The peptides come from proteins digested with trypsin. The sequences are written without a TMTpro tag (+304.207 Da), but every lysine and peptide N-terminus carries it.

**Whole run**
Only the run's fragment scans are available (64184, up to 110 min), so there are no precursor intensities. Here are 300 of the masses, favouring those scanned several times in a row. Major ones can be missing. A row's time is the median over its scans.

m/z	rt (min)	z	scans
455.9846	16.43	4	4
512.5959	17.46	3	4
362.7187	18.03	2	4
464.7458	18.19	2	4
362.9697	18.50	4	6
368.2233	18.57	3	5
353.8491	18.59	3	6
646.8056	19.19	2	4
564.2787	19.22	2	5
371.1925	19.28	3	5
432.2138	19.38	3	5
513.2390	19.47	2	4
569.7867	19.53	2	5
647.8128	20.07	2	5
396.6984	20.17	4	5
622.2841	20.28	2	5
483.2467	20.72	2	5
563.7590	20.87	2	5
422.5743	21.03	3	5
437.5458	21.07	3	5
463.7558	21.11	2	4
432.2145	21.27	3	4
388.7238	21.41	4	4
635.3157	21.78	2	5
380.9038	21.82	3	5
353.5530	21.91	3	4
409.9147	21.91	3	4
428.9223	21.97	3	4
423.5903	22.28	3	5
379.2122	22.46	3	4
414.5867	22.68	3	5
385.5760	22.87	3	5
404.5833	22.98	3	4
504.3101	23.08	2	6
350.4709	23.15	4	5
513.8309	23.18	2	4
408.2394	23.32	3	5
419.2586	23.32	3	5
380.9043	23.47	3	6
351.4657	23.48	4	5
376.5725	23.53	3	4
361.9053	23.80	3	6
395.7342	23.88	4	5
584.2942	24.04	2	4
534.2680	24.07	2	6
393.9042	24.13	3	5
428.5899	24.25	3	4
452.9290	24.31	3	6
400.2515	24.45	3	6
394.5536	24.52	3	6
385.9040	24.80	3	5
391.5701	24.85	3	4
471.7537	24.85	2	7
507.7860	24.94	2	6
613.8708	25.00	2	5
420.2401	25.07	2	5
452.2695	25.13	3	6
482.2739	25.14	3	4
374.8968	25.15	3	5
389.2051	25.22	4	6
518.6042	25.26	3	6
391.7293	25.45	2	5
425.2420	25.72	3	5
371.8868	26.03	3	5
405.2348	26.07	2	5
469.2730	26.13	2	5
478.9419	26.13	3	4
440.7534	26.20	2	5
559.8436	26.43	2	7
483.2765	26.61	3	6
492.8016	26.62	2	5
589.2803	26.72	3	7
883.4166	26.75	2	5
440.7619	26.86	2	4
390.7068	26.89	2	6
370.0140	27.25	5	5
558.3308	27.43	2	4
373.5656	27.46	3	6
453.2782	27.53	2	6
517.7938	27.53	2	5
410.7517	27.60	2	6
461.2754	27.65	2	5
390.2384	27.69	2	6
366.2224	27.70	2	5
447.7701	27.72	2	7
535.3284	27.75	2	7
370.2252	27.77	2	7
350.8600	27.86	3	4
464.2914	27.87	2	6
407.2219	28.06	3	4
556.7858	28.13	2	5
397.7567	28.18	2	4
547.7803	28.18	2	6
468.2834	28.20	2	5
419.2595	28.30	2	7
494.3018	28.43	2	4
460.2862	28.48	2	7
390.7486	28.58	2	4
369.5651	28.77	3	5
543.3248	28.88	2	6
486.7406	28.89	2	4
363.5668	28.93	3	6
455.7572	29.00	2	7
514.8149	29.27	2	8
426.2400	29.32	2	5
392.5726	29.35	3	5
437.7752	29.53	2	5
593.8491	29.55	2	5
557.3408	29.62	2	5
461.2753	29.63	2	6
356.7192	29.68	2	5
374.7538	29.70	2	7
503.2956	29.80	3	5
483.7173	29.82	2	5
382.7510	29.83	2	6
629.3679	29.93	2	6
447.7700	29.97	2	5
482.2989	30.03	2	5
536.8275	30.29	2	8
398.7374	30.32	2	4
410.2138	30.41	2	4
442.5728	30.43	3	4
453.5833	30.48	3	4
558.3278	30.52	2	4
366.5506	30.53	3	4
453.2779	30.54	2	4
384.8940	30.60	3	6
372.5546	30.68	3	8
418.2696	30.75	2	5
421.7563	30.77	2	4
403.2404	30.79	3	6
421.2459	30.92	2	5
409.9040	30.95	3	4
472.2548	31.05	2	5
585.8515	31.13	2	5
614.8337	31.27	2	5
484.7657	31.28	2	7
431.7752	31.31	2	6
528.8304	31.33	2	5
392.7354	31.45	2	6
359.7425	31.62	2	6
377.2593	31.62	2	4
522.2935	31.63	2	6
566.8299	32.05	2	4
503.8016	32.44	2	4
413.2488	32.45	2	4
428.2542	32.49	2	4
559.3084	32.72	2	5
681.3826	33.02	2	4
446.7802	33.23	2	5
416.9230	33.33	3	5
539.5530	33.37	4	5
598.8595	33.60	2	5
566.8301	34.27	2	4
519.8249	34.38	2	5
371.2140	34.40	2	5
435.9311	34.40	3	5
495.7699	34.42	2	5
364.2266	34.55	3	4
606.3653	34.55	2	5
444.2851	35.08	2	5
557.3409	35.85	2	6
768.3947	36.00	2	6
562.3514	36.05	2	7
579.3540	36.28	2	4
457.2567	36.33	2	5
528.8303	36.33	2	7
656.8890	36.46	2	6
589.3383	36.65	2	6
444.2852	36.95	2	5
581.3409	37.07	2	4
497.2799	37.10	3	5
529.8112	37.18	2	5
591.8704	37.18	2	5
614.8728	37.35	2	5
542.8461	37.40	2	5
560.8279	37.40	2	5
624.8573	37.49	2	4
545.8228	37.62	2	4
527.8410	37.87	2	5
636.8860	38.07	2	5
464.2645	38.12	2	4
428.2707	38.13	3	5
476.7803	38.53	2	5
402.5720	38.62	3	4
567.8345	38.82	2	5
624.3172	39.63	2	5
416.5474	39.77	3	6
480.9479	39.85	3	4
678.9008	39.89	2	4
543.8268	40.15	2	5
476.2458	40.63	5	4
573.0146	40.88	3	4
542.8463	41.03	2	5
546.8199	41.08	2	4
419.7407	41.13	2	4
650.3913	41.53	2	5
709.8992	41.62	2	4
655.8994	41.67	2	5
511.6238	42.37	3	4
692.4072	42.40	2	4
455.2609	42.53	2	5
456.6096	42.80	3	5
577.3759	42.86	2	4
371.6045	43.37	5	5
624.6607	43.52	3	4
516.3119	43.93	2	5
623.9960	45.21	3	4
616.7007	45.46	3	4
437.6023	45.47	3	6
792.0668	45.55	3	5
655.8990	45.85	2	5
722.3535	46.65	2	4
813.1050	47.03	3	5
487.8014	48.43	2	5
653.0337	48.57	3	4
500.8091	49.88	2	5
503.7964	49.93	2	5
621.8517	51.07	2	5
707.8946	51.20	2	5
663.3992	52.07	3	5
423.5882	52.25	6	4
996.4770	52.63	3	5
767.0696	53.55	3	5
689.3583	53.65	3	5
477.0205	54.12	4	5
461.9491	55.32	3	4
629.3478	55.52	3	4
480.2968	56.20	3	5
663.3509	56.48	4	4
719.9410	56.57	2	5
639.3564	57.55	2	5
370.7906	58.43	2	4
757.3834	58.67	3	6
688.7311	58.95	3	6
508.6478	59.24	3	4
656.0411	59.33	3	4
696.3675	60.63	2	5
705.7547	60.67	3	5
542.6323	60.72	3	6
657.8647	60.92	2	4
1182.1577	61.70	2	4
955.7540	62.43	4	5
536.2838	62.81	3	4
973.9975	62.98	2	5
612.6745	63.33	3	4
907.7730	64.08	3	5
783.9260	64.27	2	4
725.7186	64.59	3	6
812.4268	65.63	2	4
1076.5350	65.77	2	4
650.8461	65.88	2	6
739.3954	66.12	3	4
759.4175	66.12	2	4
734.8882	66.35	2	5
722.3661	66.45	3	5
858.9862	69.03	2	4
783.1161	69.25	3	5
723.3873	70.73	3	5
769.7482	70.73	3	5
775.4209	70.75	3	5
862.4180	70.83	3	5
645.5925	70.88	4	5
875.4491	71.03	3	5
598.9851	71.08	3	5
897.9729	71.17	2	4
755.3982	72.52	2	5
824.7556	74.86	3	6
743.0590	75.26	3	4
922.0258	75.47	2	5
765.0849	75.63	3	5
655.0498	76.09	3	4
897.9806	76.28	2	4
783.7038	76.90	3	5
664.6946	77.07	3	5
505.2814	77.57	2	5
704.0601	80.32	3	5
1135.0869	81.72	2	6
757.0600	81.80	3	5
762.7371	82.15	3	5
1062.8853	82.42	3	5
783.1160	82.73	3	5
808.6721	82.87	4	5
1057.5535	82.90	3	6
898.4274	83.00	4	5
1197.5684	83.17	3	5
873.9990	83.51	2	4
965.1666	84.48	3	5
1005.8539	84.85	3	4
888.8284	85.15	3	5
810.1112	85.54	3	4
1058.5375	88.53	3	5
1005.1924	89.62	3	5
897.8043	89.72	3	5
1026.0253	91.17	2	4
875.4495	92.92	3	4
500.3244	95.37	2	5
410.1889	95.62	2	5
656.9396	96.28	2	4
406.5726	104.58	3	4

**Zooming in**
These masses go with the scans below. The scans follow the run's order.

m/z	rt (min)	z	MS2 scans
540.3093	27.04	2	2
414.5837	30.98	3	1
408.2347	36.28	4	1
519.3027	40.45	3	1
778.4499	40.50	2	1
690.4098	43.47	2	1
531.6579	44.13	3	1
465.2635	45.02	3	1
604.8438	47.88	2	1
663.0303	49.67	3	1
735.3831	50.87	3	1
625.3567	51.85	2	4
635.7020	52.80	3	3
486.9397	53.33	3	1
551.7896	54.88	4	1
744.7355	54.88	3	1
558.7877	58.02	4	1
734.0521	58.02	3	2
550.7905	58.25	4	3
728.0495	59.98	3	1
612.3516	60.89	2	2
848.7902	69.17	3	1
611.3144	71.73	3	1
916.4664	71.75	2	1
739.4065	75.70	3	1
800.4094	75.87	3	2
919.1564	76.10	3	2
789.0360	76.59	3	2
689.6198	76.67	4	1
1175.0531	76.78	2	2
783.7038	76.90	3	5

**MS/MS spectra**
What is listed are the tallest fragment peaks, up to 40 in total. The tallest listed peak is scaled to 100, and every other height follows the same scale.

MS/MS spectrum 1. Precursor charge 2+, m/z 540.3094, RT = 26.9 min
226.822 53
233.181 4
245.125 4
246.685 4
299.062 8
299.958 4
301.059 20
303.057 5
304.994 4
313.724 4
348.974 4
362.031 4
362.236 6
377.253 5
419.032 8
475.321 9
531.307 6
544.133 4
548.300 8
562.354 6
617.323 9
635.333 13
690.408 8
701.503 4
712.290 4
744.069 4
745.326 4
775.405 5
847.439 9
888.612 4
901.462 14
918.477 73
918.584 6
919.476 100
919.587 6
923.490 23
Best candidate: GLSQQSR 85%; alternatively something else 15%
Marked peaks:
245.125 → y2-NH3
362.236 → b1
475.321 → b2
531.307 → precursor-H2O(2+)
562.354 → b3
690.408 → b4

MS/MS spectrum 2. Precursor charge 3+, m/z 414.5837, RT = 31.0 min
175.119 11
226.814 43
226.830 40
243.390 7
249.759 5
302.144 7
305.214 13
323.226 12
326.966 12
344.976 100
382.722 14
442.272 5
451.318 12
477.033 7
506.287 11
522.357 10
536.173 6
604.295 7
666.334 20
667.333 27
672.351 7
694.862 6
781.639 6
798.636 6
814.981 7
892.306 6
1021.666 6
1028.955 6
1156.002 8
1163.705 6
Best candidate: no confident match

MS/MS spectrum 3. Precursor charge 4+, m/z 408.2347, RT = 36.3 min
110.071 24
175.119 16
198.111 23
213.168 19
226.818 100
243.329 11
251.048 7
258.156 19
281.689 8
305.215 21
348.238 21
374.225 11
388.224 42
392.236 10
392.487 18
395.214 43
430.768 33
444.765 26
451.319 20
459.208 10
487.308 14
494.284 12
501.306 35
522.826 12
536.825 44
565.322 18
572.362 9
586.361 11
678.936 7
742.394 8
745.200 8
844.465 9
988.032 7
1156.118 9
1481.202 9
Best candidate: GREQILAVHM(ox)R 99%
Marked peaks:
110.071 → H immonium
175.119 → y1
258.156 → y2-CH4SO
305.215 → intact tag
388.224 → b4(2+)
392.236 → precursor-CH4SO(4+)
392.487 → precursor-CH4SO(4+) M+1
395.214 → y3-CH4SO
444.765 → b5(2+)
459.208 → y3
494.284 → y4-CH4SO
501.306 → b6(2+)
536.825 → b7(2+)
565.322 → y5-CH4SO
586.361 → b8(2+)
742.394 → y6

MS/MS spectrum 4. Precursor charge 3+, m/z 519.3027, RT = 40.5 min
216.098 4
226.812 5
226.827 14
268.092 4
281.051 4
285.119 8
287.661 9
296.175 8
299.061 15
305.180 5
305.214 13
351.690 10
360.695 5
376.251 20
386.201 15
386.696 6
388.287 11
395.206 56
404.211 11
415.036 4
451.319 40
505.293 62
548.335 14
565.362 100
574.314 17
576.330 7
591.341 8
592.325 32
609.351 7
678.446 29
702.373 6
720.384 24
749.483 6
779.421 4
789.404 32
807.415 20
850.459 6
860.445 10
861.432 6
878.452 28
Best candidate: AESQSAINK 99%
Marked peaks:
216.098 → int. SQ
305.214 → intact tag
376.251 → b1
386.201 → int. SAIN
451.319 → y1
505.293 → b2
548.335 → y2-NH3
565.362 → y2
574.314 → b3-H2O
592.325 → b3
678.446 → y3
702.373 → b4-H2O
720.384 → b4
749.483 → y4
779.421 → a5
789.404 → b5-H2O
807.415 → b5
850.459 → a6
860.445 → b6-H2O
861.432 → b6-NH3
878.452 → b6

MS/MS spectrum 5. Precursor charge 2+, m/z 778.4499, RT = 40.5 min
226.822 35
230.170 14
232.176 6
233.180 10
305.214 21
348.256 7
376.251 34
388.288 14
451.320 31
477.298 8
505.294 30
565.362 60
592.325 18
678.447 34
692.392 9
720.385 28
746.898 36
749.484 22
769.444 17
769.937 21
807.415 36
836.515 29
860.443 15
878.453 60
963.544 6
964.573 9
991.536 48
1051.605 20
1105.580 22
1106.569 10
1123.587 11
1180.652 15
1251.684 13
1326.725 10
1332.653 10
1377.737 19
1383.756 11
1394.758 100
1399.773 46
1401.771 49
Same neutral mass as scan 4, at another charge and at about the same time. Recurring here: scan 4's b3, b4, b5, b6, y1, y2, y3 and y4.
Best candidate: AESQSAINK 99%
Marked peaks:
305.214 → intact tag
348.256 → a1
376.251 → b1
451.320 → y1
477.298 → a2
505.294 → b2
565.362 → y2
592.325 → b3
678.447 → y3
692.392 → a4
720.385 → b4
749.484 → y4
769.444 → precursor-H2O(2+)
769.937 → precursor-NH3(2+)
807.415 → b5
836.515 → y5
860.443 → b6-H2O
878.453 → b6
963.544 → a7
964.573 → y6
991.536 → b7
1051.605 → y7
1105.580 → b8
1180.652 → y8

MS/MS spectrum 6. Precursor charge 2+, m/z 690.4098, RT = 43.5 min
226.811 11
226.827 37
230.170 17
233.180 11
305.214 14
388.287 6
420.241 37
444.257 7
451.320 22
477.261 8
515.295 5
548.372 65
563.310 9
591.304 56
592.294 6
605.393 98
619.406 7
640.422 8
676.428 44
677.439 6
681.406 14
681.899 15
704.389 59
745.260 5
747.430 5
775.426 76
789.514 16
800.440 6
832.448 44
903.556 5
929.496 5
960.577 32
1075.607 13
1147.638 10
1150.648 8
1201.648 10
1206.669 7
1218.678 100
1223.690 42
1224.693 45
Best candidate: DGNIAGPK 99%
Marked peaks:
305.214 → intact tag
420.241 → b1
451.320 → y1
477.261 → b2
548.372 → y2
563.310 → a3
591.304 → b3
605.393 → y3
676.428 → y4
681.406 → precursor-H2O(2+)
681.899 → precursor-NH3(2+)
704.389 → b4
747.430 → a5
775.426 → b5
789.514 → y5
832.448 → b6
903.556 → y6
929.496 → b7
960.577 → y7

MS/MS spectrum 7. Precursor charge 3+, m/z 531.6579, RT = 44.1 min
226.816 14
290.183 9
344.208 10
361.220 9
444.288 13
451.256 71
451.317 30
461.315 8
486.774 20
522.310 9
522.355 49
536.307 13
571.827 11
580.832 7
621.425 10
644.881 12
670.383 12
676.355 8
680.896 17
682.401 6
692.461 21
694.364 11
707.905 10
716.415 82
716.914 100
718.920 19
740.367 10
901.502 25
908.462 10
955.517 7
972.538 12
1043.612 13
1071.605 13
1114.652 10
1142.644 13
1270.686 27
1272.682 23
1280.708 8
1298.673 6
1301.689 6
Best candidate: RPEVDAVAK 99%
Marked peaks:
344.208 → b3(2+)
451.256 → b5(2+)
451.317 → y1
461.315 → b1
486.774 → b6(2+)
522.355 → y2
536.307 → b7(2+)
571.827 → b8(2+)
621.425 → y3
670.383 → b3-NH3
692.461 → y4
901.502 → b5
955.517 → b6-NH3
972.538 → b6
1043.612 → a7
1071.605 → b7
1114.652 → a8
1142.644 → b8

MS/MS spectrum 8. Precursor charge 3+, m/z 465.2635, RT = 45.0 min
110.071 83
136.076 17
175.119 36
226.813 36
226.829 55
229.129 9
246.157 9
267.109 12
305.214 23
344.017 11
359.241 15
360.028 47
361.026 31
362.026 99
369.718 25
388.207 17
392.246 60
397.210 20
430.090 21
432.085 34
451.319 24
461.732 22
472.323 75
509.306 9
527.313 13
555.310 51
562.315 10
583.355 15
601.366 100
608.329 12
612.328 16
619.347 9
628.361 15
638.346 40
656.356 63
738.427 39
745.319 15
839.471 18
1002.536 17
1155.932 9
Best candidate: SYTHELIAR 99%
Marked peaks:
110.071 → H immonium
136.076 → Y immonium
175.119 → y1
229.129 → y2-NH3
246.157 → y2
267.109 → int. HE
305.214 → intact tag
359.241 → y3
369.718 → y6(2+)
388.207 → b4-H2O(2+)
392.246 → b1
397.210 → b4(2+)
461.732 → b5(2+)
472.323 → y4
527.313 → a2
555.310 → b2
583.355 → y5-H2O
601.366 → y5
628.361 → a3
638.346 → b3-H2O
656.356 → b3
738.427 → y6
839.471 → y7
1002.536 → y8

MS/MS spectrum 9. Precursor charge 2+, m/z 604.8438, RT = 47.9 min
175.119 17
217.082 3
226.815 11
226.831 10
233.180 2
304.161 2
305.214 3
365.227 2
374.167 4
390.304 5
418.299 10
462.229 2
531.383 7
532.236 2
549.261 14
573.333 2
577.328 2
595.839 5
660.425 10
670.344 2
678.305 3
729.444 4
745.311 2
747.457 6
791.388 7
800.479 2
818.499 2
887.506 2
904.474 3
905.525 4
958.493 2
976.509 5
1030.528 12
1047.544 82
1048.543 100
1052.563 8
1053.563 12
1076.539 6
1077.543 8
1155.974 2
Best candidate: LIESASER 99%
Marked peaks:
175.119 → y1
304.161 → y2
305.214 → intact tag
374.167 → y3-NH3
390.304 → a1
418.299 → b1
462.229 → y4
531.383 → b2
532.236 → y5-NH3
549.261 → y5
595.839 → precursor-H2O(2+)
660.425 → b3
678.305 → y6
729.444 → b4-H2O
747.457 → b4
791.388 → y7
800.479 → b5-H2O
818.499 → b5
887.506 → b6-H2O
905.525 → b6

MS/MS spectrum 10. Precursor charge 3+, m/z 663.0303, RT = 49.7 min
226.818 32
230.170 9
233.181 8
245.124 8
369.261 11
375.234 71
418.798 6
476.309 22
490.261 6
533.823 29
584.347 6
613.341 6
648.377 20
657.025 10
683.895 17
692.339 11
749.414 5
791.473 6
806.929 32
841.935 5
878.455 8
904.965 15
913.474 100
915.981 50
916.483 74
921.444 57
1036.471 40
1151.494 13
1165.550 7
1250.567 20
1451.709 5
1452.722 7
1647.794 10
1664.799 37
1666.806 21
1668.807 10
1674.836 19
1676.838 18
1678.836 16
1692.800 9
Best candidate: KVDDTQAMDLSR 99%
Marked peaks:
245.124 → y2-NH3
369.261 → b1(2+)
375.234 → y3
418.798 → b2(2+)
476.309 → b3(2+)
490.261 → y4
533.823 → b4(2+)
584.347 → b5(2+)
648.377 → b6(2+)
657.025 → precursor-H2O(3+)
683.895 → b7(2+)
692.339 → y6
749.414 → b8(2+)
806.929 → b9(2+)
921.444 → y8
1036.471 → y9
1151.494 → y10
1250.567 → y11

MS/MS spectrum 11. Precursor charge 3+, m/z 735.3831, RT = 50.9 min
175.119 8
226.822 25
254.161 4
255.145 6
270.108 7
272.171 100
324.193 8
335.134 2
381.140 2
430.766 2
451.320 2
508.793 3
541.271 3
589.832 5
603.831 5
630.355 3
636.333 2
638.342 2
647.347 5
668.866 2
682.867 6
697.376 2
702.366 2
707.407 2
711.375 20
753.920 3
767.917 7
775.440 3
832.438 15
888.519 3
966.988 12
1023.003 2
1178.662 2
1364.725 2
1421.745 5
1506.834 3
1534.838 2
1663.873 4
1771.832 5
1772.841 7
Best candidate: RADQIQW(kyn)SAGIEPGDPR 90%
Marked peaks:
175.119 → y1
254.161 → y2-H2O
255.145 → y2-NH3
270.108 → int. PGD
272.171 → y2
324.193 → b3(2+)
508.793 → b6(2+)
541.271 → y5
603.831 → b7(2+)
630.355 → b3-NH3
638.342 → b8-H2O(2+)
647.347 → b8(2+)
682.867 → b9(2+)
702.366 → b10-H2O(2+)
711.375 → b10(2+)
767.917 → b11(2+)
775.440 → b4
832.438 → b12(2+)
888.519 → b5
966.988 → b15(2+)
1364.725 → b9
1421.745 → b10
1506.834 → a11
1534.838 → b11
1663.873 → b12

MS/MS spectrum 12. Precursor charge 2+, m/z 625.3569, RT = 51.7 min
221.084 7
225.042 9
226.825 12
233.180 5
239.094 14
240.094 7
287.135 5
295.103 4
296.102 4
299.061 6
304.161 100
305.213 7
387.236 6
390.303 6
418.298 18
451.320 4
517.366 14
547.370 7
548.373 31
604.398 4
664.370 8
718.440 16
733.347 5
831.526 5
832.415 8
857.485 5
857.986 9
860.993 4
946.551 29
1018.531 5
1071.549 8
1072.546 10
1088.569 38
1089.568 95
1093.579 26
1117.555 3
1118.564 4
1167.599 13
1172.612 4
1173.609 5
Best candidate: LVSNIDER 99%
Marked peaks:
287.135 → y2-NH3
304.161 → y2
305.213 → intact tag
390.303 → a1
418.298 → b1
517.366 → b2
604.398 → b3
718.440 → b4
733.347 → y6
831.526 → b5
832.415 → y7
946.551 → b6

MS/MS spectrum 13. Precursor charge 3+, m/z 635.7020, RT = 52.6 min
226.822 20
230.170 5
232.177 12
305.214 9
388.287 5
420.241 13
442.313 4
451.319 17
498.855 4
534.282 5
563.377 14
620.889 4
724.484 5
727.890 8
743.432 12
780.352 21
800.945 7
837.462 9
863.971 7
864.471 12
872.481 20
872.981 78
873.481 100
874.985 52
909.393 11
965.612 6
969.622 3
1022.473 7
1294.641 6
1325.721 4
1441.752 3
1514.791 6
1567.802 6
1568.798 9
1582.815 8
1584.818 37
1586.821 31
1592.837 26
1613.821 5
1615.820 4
Best candidate: DNMDELKK 99%
Marked peaks:
305.214 → intact tag
420.241 → b1
442.313 → y2(2+)
451.319 → y1
498.855 → y3(2+)
534.282 → b2
563.377 → y4(2+)
620.889 → y5(2+)
727.890 → b7(2+)
743.432 → y7(2+)
780.352 → b4
909.393 → b5
1022.473 → b6

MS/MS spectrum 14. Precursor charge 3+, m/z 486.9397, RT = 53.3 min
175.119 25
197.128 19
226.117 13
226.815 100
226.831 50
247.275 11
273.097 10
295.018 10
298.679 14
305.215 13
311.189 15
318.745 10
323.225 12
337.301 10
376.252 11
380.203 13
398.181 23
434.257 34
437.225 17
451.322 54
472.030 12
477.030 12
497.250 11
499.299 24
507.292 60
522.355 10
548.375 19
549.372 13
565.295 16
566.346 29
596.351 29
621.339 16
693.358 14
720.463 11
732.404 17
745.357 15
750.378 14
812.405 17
Best candidate: EMQGLPPVQR 99%
Marked peaks:
175.119 → y1
298.679 → y5(2+)
305.215 → intact tag
434.257 → b1
499.299 → y4
565.295 → b2
596.351 → y5
693.358 → b3
750.378 → b4

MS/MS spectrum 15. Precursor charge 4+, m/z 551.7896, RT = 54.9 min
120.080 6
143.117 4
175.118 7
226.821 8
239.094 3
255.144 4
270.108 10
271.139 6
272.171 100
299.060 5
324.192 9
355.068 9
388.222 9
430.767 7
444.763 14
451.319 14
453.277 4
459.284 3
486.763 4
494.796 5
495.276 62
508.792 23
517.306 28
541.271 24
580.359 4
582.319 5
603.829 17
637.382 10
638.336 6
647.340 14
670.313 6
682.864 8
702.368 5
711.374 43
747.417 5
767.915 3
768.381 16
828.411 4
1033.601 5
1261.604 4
Same neutral mass as scan 11, at another charge, but 4 min later. The peaks in common include scan 11's b7(2+), b8(2+), b9(2+), b10(2+), b11(2+), y1, y2 and y5.
Best candidate: RADQIQW(kyn)SAGIEPGDPR 90%
Marked peaks:
175.118 → y1
255.144 → y2-NH3
270.108 → int. PGD
271.139 → y5(2+)
272.171 → y2
324.192 → b3(2+)
388.222 → b4(2+)
444.763 → b5(2+)
508.792 → b6(2+)
541.271 → y5
603.829 → b7(2+)
638.336 → b8-H2O(2+)
647.340 → b8(2+)
670.313 → y6
682.864 → b9(2+)
702.368 → b10-H2O(2+)
711.374 → b10(2+)
767.915 → b11(2+)

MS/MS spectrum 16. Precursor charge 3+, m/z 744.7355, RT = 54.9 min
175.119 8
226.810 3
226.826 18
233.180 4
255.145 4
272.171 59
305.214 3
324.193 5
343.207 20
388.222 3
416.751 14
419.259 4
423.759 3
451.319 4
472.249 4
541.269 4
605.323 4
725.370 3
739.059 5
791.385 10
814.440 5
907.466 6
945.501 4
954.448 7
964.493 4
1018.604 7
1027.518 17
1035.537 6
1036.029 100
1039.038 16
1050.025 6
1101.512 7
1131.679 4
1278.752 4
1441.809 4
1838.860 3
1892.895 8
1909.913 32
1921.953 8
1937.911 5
Best candidate: NGEGEYFINKEPAR 95%
Marked peaks:
175.119 → y1
305.214 → intact tag
343.207 → y3
419.259 → b1
472.249 → y4
605.323 → b3
739.059 → precursor-NH3(3+)
791.385 → b5
814.440 → y11(2+)
907.466 → y13(2+)
945.501 → b11(2+)
954.448 → b6
1018.604 → y6
1101.512 → b7
1131.679 → y7
1278.752 → y8
1441.809 → y9

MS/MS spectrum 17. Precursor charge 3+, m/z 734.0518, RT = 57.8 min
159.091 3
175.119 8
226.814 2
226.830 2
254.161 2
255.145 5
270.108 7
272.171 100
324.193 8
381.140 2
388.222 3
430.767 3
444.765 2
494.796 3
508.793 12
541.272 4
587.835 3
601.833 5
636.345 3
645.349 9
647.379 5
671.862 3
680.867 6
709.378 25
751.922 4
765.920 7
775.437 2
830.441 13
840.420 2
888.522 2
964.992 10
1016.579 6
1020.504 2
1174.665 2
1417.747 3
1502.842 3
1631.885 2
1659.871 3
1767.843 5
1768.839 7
Compared with scan 11, this peptide measures about 3.99 Da lighter. The peaks in common include that scan's b3(2+), b4, b5, b6(2+), y1, y2 and y5. Moved by the same mass, divided by the ion's charge: that scan's b7(2+) to 601.833, b8(2+) to 645.349, b9(2+) to 680.867, b10 to 1417.747, b10(2+) to 709.378.
Best candidate: RADQIQWSAGIEPGDPR 95%
Marked peaks:
159.091 → W immonium
175.119 → y1
254.161 → y2-H2O
255.145 → y2-NH3
270.108 → int. PGD
272.171 → y2
324.193 → b3(2+)
388.222 → b4(2+)
444.765 → b5(2+)
508.793 → b6(2+)
541.272 → y5
601.833 → b7(2+)
636.345 → b8-H2O(2+)
645.349 → b8(2+)
647.379 → b3
671.862 → b9-H2O(2+)
680.867 → b9(2+)
709.378 → b10(2+)
765.920 → b11(2+)
775.437 → b4
830.441 → b12(2+)
840.420 → y8
888.522 → b5
964.992 → b15(2+)
1016.579 → b6
1417.747 → b10
1631.885 → a12
1659.871 → b12

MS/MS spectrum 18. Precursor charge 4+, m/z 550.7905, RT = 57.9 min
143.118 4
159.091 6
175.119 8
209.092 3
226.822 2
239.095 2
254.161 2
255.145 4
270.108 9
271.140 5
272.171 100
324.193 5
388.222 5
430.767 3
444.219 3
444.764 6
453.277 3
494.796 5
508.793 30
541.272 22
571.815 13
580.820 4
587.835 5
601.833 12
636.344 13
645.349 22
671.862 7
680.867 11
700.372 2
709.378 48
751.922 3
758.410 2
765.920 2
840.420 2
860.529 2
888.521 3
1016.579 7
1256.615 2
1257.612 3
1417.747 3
Same neutral mass as scan 17, at another charge and at about the same time. Recurring here: scan 17's b9(2+), b10, b10(2+), b11(2+), y1, y2, y5 and y8.
Best candidate: RADQIQWSAGIEPGDPR 95%
Marked peaks:
159.091 → W immonium
175.119 → y1
254.161 → y2-H2O
255.145 → y2-NH3
270.108 → int. PGD
271.140 → y5(2+)
272.171 → y2
324.193 → b3(2+)
388.222 → b4(2+)
444.219 → y4
444.764 → b5(2+)
508.793 → b6(2+)
541.272 → y5
601.833 → b7(2+)
636.344 → b8-H2O(2+)
645.349 → b8(2+)
671.862 → b9-H2O(2+)
680.867 → b9(2+)
700.372 → b10-H2O(2+)
709.378 → b10(2+)
758.410 → b4-NH3
765.920 → b11(2+)
840.420 → y8
860.529 → a5
888.521 → b5
1016.579 → b6
1417.747 → b10

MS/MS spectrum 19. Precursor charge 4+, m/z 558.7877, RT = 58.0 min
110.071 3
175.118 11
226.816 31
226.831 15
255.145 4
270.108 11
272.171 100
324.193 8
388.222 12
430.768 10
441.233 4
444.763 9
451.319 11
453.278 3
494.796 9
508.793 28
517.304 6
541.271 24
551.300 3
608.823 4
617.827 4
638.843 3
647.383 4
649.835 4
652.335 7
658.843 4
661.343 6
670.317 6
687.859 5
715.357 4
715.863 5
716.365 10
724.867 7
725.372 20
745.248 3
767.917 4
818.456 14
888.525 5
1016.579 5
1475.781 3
Compared with scan 17, this peptide measures about 31.99 Da heavier. Recurring here: scan 17's b4(2+), b5, b5(2+), b6, b6(2+), y1, y2 and y5. Moved by the same mass, divided by the ion's charge: scan 17's b7(2+) to 617.827, b8(2+) to 661.343, b10(2+) to 725.372.
Best candidate: RADQIQW(diox)SAGIEPGDPR 90%
Marked peaks:
175.118 → y1
255.145 → y2-NH3
270.108 → int. PGD
272.171 → y2
324.193 → b3(2+)
388.222 → b4(2+)
444.763 → b5(2+)
508.793 → b6(2+)
541.271 → y5
608.823 → b7-H2O(2+)
617.827 → b7(2+)
647.383 → b3
652.335 → b8-H2O(2+)
661.343 → b8(2+)
670.317 → y6
687.859 → b9-H2O(2+)
716.365 → b10-H2O(2+)
725.372 → b10(2+)
888.525 → b5
1016.579 → b6

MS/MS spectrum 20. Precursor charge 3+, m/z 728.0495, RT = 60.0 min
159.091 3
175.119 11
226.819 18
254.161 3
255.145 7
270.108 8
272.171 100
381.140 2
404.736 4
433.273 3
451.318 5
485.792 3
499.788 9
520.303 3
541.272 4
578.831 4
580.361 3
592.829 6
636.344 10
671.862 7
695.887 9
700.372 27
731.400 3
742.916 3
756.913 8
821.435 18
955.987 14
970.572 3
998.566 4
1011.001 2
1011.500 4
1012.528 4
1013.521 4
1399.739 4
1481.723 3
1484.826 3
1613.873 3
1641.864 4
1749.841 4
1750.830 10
Relative to scan 18, the neutral mass is about 18.01 Da lighter. The peaks in common include scan 18's y1, y2 and y5. Moved by the same mass, divided by the ion's charge: scan 18's b6 to 998.566, b6(2+) to 499.788, b7(2+) to 592.829, b8(2+) to 636.344, b9(2+) to 671.862.
Best candidate: RAD(-h2o)QIQWSAGIEPGDPR 80%; alternatively something else 20%
Marked peaks:
159.091 → W immonium
175.119 → y1
254.161 → y2-H2O
255.145 → y2-NH3
270.108 → int. PGD
272.171 → y2
499.788 → b6(2+)
541.272 → y5
592.829 → b7(2+)
636.344 → b8(2+)
671.862 → b9(2+)
700.372 → b10(2+)
756.913 → b11(2+)
821.435 → b12(2+)
955.987 → b15(2+)
970.572 → a6
998.566 → b6
1399.739 → b10
1613.873 → a12
1641.864 → b12

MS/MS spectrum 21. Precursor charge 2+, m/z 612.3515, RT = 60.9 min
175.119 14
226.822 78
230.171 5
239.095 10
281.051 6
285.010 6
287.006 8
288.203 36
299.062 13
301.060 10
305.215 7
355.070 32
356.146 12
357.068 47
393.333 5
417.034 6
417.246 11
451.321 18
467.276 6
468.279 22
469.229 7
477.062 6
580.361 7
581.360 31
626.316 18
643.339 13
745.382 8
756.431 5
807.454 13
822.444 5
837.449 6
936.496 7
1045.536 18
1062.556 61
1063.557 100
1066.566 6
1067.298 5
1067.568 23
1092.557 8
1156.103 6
Best candidate: YIPEELR 98%
Marked peaks:
175.119 → y1
288.203 → y2
305.215 → intact tag
356.146 → int. PEE
417.246 → y3
468.279 → b1
469.229 → int. IPEE
581.360 → b2
626.316 → y5-NH3
643.339 → y5
756.431 → y6
807.454 → b4
936.496 → b5

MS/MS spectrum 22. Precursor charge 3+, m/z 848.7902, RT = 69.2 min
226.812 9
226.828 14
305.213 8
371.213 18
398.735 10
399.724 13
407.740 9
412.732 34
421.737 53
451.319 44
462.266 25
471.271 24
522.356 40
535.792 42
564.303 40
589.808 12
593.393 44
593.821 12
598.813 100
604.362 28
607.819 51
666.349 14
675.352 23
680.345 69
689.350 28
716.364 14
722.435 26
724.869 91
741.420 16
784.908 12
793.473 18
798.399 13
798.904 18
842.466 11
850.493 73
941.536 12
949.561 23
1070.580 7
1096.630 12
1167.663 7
Best candidate: AIDHTVEGSYAFVGAEAAK 99%
Marked peaks:
305.213 → intact tag
371.213 → b4(2+)
412.732 → b5-H2O(2+)
421.737 → b5(2+)
451.319 → y1
462.266 → b6-H2O(2+)
471.271 → b6(2+)
522.356 → y2
535.792 → b7(2+)
564.303 → b8(2+)
593.393 → y3
598.813 → b9-H2O(2+)
604.362 → b3
607.819 → b9(2+)
680.345 → b10-H2O(2+)
689.350 → b10(2+)
722.435 → y4
724.869 → b11(2+)
741.420 → b4
793.473 → y5
798.399 → b12(2+)
798.904 → b12(2+) M+1
842.466 → b5
850.493 → y6
941.536 → b6
949.561 → y7
1070.580 → b7
1096.630 → y8
1167.663 → y9

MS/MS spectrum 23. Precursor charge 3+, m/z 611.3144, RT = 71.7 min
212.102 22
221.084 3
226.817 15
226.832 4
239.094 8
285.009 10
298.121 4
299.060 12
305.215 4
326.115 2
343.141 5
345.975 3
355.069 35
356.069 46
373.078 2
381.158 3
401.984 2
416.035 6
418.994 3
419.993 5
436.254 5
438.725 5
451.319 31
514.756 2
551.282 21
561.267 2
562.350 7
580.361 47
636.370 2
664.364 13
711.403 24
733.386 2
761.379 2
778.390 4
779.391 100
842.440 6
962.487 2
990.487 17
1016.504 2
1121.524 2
Best candidate: MDLDPNMMEK 99%
Marked peaks:
212.102 → int. PN
305.215 → intact tag
343.141 → int. PNM
436.254 → b1
451.319 → y1
551.282 → b2
562.350 → y2-H2O
580.361 → y2
636.370 → a3
664.364 → b3
711.403 → y3
761.379 → b4-H2O
779.391 → b4
842.440 → y4
962.487 → a6
990.487 → b6
1121.524 → b7

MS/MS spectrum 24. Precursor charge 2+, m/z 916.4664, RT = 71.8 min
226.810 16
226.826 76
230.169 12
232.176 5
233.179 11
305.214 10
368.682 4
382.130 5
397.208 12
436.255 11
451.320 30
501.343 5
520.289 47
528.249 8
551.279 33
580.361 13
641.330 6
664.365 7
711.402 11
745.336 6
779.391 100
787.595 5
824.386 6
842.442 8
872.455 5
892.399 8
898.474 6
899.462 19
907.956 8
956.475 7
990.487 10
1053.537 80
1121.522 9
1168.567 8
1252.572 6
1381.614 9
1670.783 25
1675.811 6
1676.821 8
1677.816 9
Same neutral mass as scan 23, at another charge and at about the same time. The peaks in common include that scan's b3, b4, b6, b7, y1, y2, y3 and y4.
Best candidate: MDLDPNMMEK 99%
Marked peaks:
305.214 → intact tag
436.255 → b1
451.320 → y1
551.279 → b2
580.361 → y2
641.330 → y8(2+)
664.365 → b3
711.402 → y3
779.391 → b4
842.442 → y4
907.956 → precursor-NH3(2+)
990.487 → b6
1053.537 → y6
1121.522 → b7
1168.567 → y7
1252.572 → b8
1381.614 → b9

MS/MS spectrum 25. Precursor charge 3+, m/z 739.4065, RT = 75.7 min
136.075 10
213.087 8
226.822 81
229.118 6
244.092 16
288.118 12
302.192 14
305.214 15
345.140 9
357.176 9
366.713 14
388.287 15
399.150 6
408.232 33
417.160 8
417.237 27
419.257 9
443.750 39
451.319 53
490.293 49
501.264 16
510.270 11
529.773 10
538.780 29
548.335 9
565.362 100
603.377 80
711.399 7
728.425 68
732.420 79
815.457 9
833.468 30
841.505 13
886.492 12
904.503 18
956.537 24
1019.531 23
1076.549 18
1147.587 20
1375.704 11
Best candidate: NAIETADGALDLYNK 99%
Marked peaks:
136.075 → Y immonium
229.118 → int. LD
244.092 → int. ADG
288.118 → int. TAD
305.214 → intact tag
345.140 → int. TADG
357.176 → int. DGAL
417.160 → int. ETAD
419.257 → b1
451.319 → y1
490.293 → b2
548.335 → y2-NH3
565.362 → y2
603.377 → b3
711.399 → y3-NH3
728.425 → y3
732.420 → b4
815.457 → b5-H2O
833.468 → b5
841.505 → y4
886.492 → b6-H2O
904.503 → b6
956.537 → y5
1019.531 → b7
1076.549 → b8
1147.587 → b9
1375.704 → b11

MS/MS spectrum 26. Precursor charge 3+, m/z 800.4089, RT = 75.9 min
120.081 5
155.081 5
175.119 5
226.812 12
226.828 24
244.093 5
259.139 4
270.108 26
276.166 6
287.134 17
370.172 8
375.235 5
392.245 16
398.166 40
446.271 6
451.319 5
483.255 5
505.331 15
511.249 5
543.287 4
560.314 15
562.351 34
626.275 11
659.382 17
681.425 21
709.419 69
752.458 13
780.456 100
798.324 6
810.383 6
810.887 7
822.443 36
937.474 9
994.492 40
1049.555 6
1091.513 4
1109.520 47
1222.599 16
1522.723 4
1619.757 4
Best candidate: SIGFAPGDQLDGDYVNAVTR 99%
Marked peaks:
120.081 → F immonium
155.081 → int. PG
175.119 → y1
244.093 → int. DQ
259.139 → y2-NH3
270.108 → int. PGD
276.166 → y2
375.235 → y3
392.245 → b1
398.166 → int. PGDQ
446.271 → y4
505.331 → b2
511.249 → int. PGDQL
543.287 → y5-NH3
560.314 → y5
562.351 → b3
626.275 → int. PGDQLD
659.382 → y6
681.425 → a4
709.419 → b4
752.458 → a5
780.456 → b5
810.383 → y15(2+)
810.887 → y15(2+) M+1
822.443 → y7
937.474 → y8
994.492 → y9
1049.555 → b8
1091.513 → y10-H2O
1109.520 → y10
1222.599 → y11
1522.723 → y14
1619.757 → y15

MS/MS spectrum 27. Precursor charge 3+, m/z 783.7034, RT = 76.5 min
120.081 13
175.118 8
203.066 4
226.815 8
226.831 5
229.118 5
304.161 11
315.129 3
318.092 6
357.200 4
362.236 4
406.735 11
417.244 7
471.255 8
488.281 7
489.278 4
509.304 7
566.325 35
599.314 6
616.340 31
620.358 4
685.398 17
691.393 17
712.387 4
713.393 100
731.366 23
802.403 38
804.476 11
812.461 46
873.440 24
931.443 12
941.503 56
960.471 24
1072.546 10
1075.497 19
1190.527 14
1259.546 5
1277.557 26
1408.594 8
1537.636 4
Best candidate: GFGFVEMSDDSAADQAIER 99%
Marked peaks:
120.081 → F immonium
175.118 → y1
203.066 → int. SD
229.118 → int. VE
304.161 → y2
315.129 → int. ADQ
318.092 → int. SDD
362.236 → b1
417.244 → y3
471.255 → y4-NH3
488.281 → y4
509.304 → b2
566.325 → b3
599.314 → y5-NH3
616.340 → y5
685.398 → a4
713.393 → b4
731.366 → y6
802.403 → y7
812.461 → b5
873.440 → y8
941.503 → b6
960.471 → y9
1072.546 → b7
1075.497 → y10
1190.527 → y11
1259.546 → y12-H2O
1277.557 → y12
1408.594 → y13
1537.636 → y14

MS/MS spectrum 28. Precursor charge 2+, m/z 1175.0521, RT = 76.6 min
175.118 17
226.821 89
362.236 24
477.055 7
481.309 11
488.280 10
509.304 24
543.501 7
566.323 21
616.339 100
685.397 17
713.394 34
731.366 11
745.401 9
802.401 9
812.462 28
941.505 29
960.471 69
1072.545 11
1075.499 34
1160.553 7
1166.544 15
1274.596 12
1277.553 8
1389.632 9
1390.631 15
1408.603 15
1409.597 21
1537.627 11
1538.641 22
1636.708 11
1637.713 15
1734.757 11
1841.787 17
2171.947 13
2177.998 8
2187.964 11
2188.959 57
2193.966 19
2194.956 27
Same neutral mass as scan 27, at another charge and at about the same time. Recurring here: that scan's y5, y6, y7, y9, y10, y12, y13 and y14.
Best candidate: GFGFVEMSDDSAADQAIER 99%
Marked peaks:
175.118 → y1
362.236 → b1
481.309 → a2
488.280 → y4
509.304 → b2
566.323 → b3
616.339 → y5
685.397 → a4
713.394 → b4
731.366 → y6
802.401 → y7
812.462 → b5
941.505 → b6
960.471 → y9
1072.545 → b7
1075.499 → y10
1166.544 → precursor-NH3(2+)
1274.596 → b9
1277.553 → y12
1389.632 → b10
1408.603 → y13
1409.597 → y13 M+1
1537.627 → y14
1636.708 → y15
1637.713 → y15 M+1

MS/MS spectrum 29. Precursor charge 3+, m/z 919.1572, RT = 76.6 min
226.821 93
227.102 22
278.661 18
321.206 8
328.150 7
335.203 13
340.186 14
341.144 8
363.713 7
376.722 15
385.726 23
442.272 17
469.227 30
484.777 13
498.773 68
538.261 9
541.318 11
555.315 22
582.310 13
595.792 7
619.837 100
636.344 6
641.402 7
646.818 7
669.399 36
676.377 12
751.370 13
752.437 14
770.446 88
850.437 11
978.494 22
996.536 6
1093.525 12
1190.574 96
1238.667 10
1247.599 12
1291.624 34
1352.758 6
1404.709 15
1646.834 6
Best candidate: HNITPEIELITPDQVNVAYER 99%
Marked peaks:
227.102 → int. PE
278.661 → b2(2+)
328.150 → int. TPE
335.203 → b3(2+)
340.186 → int. PEI
341.144 → int. PDQ
376.722 → b4-H2O(2+)
385.726 → b4(2+)
442.272 → b1
469.227 → int. PEIE
498.773 → b6(2+)
538.261 → y4
555.315 → b7(2+)
582.310 → int. PEIEL
595.792 → y10(2+)
619.837 → b8(2+)
641.402 → a3
669.399 → b3
676.377 → b9(2+)
751.370 → y6
752.437 → b4-H2O
770.446 → b4
850.437 → y7
978.494 → y8
996.536 → b6
1093.525 → y9
1190.574 → y10
1238.667 → b8
1291.624 → y11
1404.709 → y12
1646.834 → y14

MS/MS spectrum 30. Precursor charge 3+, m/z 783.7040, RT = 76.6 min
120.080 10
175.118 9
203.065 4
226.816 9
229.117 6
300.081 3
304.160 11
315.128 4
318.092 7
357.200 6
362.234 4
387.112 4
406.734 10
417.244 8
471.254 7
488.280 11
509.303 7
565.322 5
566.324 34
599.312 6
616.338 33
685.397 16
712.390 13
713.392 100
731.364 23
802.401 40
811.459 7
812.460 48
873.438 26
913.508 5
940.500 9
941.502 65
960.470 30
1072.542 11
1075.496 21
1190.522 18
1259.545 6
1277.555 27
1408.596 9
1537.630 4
Same neutral mass as scan 28, at another charge and at about the same time. Recurring here: scan 28's y5, y6, y7, y9, y10, y12, y13 and y14.
Best candidate: GFGFVEMSDDSAADQAIER 99%
Marked peaks:
120.080 → F immonium
175.118 → y1
203.065 → int. SD
229.117 → int. VE
300.081 → int. SDD-H2O
304.160 → y2
315.128 → int. ADQ
318.092 → int. SDD
362.234 → b1
417.244 → y3
471.254 → y4-NH3
488.280 → y4
509.303 → b2
566.324 → b3
599.312 → y5-NH3
616.338 → y5
685.397 → a4
713.392 → b4
731.364 → y6
802.401 → y7
812.460 → b5
873.438 → y8
913.508 → a6
941.502 → b6
960.470 → y9
1072.542 → b7
1075.496 → y10
1190.522 → y11
1259.545 → y12-H2O
1277.555 → y12
1408.596 → y13
1537.630 → y14

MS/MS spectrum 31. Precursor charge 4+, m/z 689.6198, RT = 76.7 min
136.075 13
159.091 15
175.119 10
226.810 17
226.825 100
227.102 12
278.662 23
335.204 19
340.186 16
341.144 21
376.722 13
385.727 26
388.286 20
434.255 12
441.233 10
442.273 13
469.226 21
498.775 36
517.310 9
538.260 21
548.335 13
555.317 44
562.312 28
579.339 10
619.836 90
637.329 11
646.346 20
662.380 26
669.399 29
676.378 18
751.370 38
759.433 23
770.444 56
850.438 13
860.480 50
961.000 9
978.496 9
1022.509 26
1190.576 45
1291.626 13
The same neutral mass as scan 29, in a different charge state and at about the same time. Shared peaks include that scan's b8(2+), b9(2+), y4, y6, y7, y8, y10 and y11.
Best candidate: HNITPEIELITPDQVNVAYER 99%
Marked peaks:
136.075 → Y immonium
175.119 → y1
227.102 → int. PE
278.662 → b2(2+)
335.204 → b3(2+)
340.186 → int. PEI
341.144 → int. PDQ
376.722 → b4-H2O(2+)
385.727 → b4(2+)
434.255 → b5(2+)
441.233 → int. ITPE
442.273 → b1
469.226 → int. PEIE
498.775 → b6(2+)
538.260 → y4
555.317 → b7(2+)
619.836 → b8(2+)
637.329 → y5
669.399 → b3
676.378 → b9(2+)
751.370 → y6
770.444 → b4
850.438 → y7
978.496 → y8
1190.576 → y10
1291.626 → y11

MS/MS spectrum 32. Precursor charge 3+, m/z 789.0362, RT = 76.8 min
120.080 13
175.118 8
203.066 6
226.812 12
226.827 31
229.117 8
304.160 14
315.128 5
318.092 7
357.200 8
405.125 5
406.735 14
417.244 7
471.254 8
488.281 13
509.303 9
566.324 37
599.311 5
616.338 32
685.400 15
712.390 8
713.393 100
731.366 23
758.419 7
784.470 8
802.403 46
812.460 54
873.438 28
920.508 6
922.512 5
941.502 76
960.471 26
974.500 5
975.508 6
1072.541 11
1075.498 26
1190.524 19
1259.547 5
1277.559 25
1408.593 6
Relative to scan 30, the neutral mass is about 16.00 Da heavier. Shared peaks include that scan's y5, y6, y7, y8, y9, y10, y11 and y12.
Best candidate: GFGFVEM(ox)SDDSAADQAIER 99%
Marked peaks:
120.080 → F immonium
175.118 → y1
203.066 → int. SD
229.117 → int. VE
304.160 → y2
315.128 → int. ADQ
318.092 → int. SDD
405.125 → int. SDDS
417.244 → y3
471.254 → y4-NH3
488.281 → y4
509.303 → b2
566.324 → b3
599.311 → y5-NH3
616.338 → y5
685.400 → a4
713.393 → b4
731.366 → y6
784.470 → a5
802.403 → y7
812.460 → b5
873.438 → y8
941.502 → b6
960.471 → y9
1075.498 → y10
1190.524 → y11
1259.547 → y12-H2O
1277.559 → y12

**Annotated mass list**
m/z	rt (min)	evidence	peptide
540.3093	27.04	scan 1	GLSQQSR
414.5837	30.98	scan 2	unlabelled
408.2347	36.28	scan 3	GREQILAVHM(ox)R
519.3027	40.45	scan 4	AESQSAINK
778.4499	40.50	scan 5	AESQSAINK
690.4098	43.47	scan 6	DGNIAGPK
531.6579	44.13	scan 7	RPEVDAVAK
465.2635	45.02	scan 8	SYTHELIAR
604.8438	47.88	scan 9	LIESASER
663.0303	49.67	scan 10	KVDDTQAMDLSR
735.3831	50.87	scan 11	RADQIQW(kyn)SAGIEPGDPR
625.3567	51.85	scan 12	LVSNIDER
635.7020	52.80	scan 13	DNMDELKK
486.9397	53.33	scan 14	EMQGLPPVQR
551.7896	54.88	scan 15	RADQIQW(kyn)SAGIEPGDPR
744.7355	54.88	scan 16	NGEGEYFINKEPAR
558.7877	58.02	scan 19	RADQIQW(diox)SAGIEPGDPR
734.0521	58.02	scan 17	RADQIQWSAGIEPGDPR
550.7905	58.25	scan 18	RADQIQWSAGIEPGDPR
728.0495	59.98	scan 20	RAD(-h2o)QIQWSAGIEPGDPR (uncertain)
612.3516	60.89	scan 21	YIPEELR
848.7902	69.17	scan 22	AIDHTVEGSYAFVGAEAAK
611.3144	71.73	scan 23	MDLDPNMMEK
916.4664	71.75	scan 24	MDLDPNMMEK
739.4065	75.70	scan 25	NAIETADGALDLYNK
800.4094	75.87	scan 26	SIGFAPGDQLDGDYVNAVTR
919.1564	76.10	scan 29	HNITPEIELITPDQVNVAYER
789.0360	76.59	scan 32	GFGFVEM(ox)SDDSAADQAIER
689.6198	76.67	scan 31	HNITPEIELITPDQVNVAYER
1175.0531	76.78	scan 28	GFGFVEMSDDSAADQAIER
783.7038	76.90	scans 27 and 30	GFGFVEMSDDSAADQAIER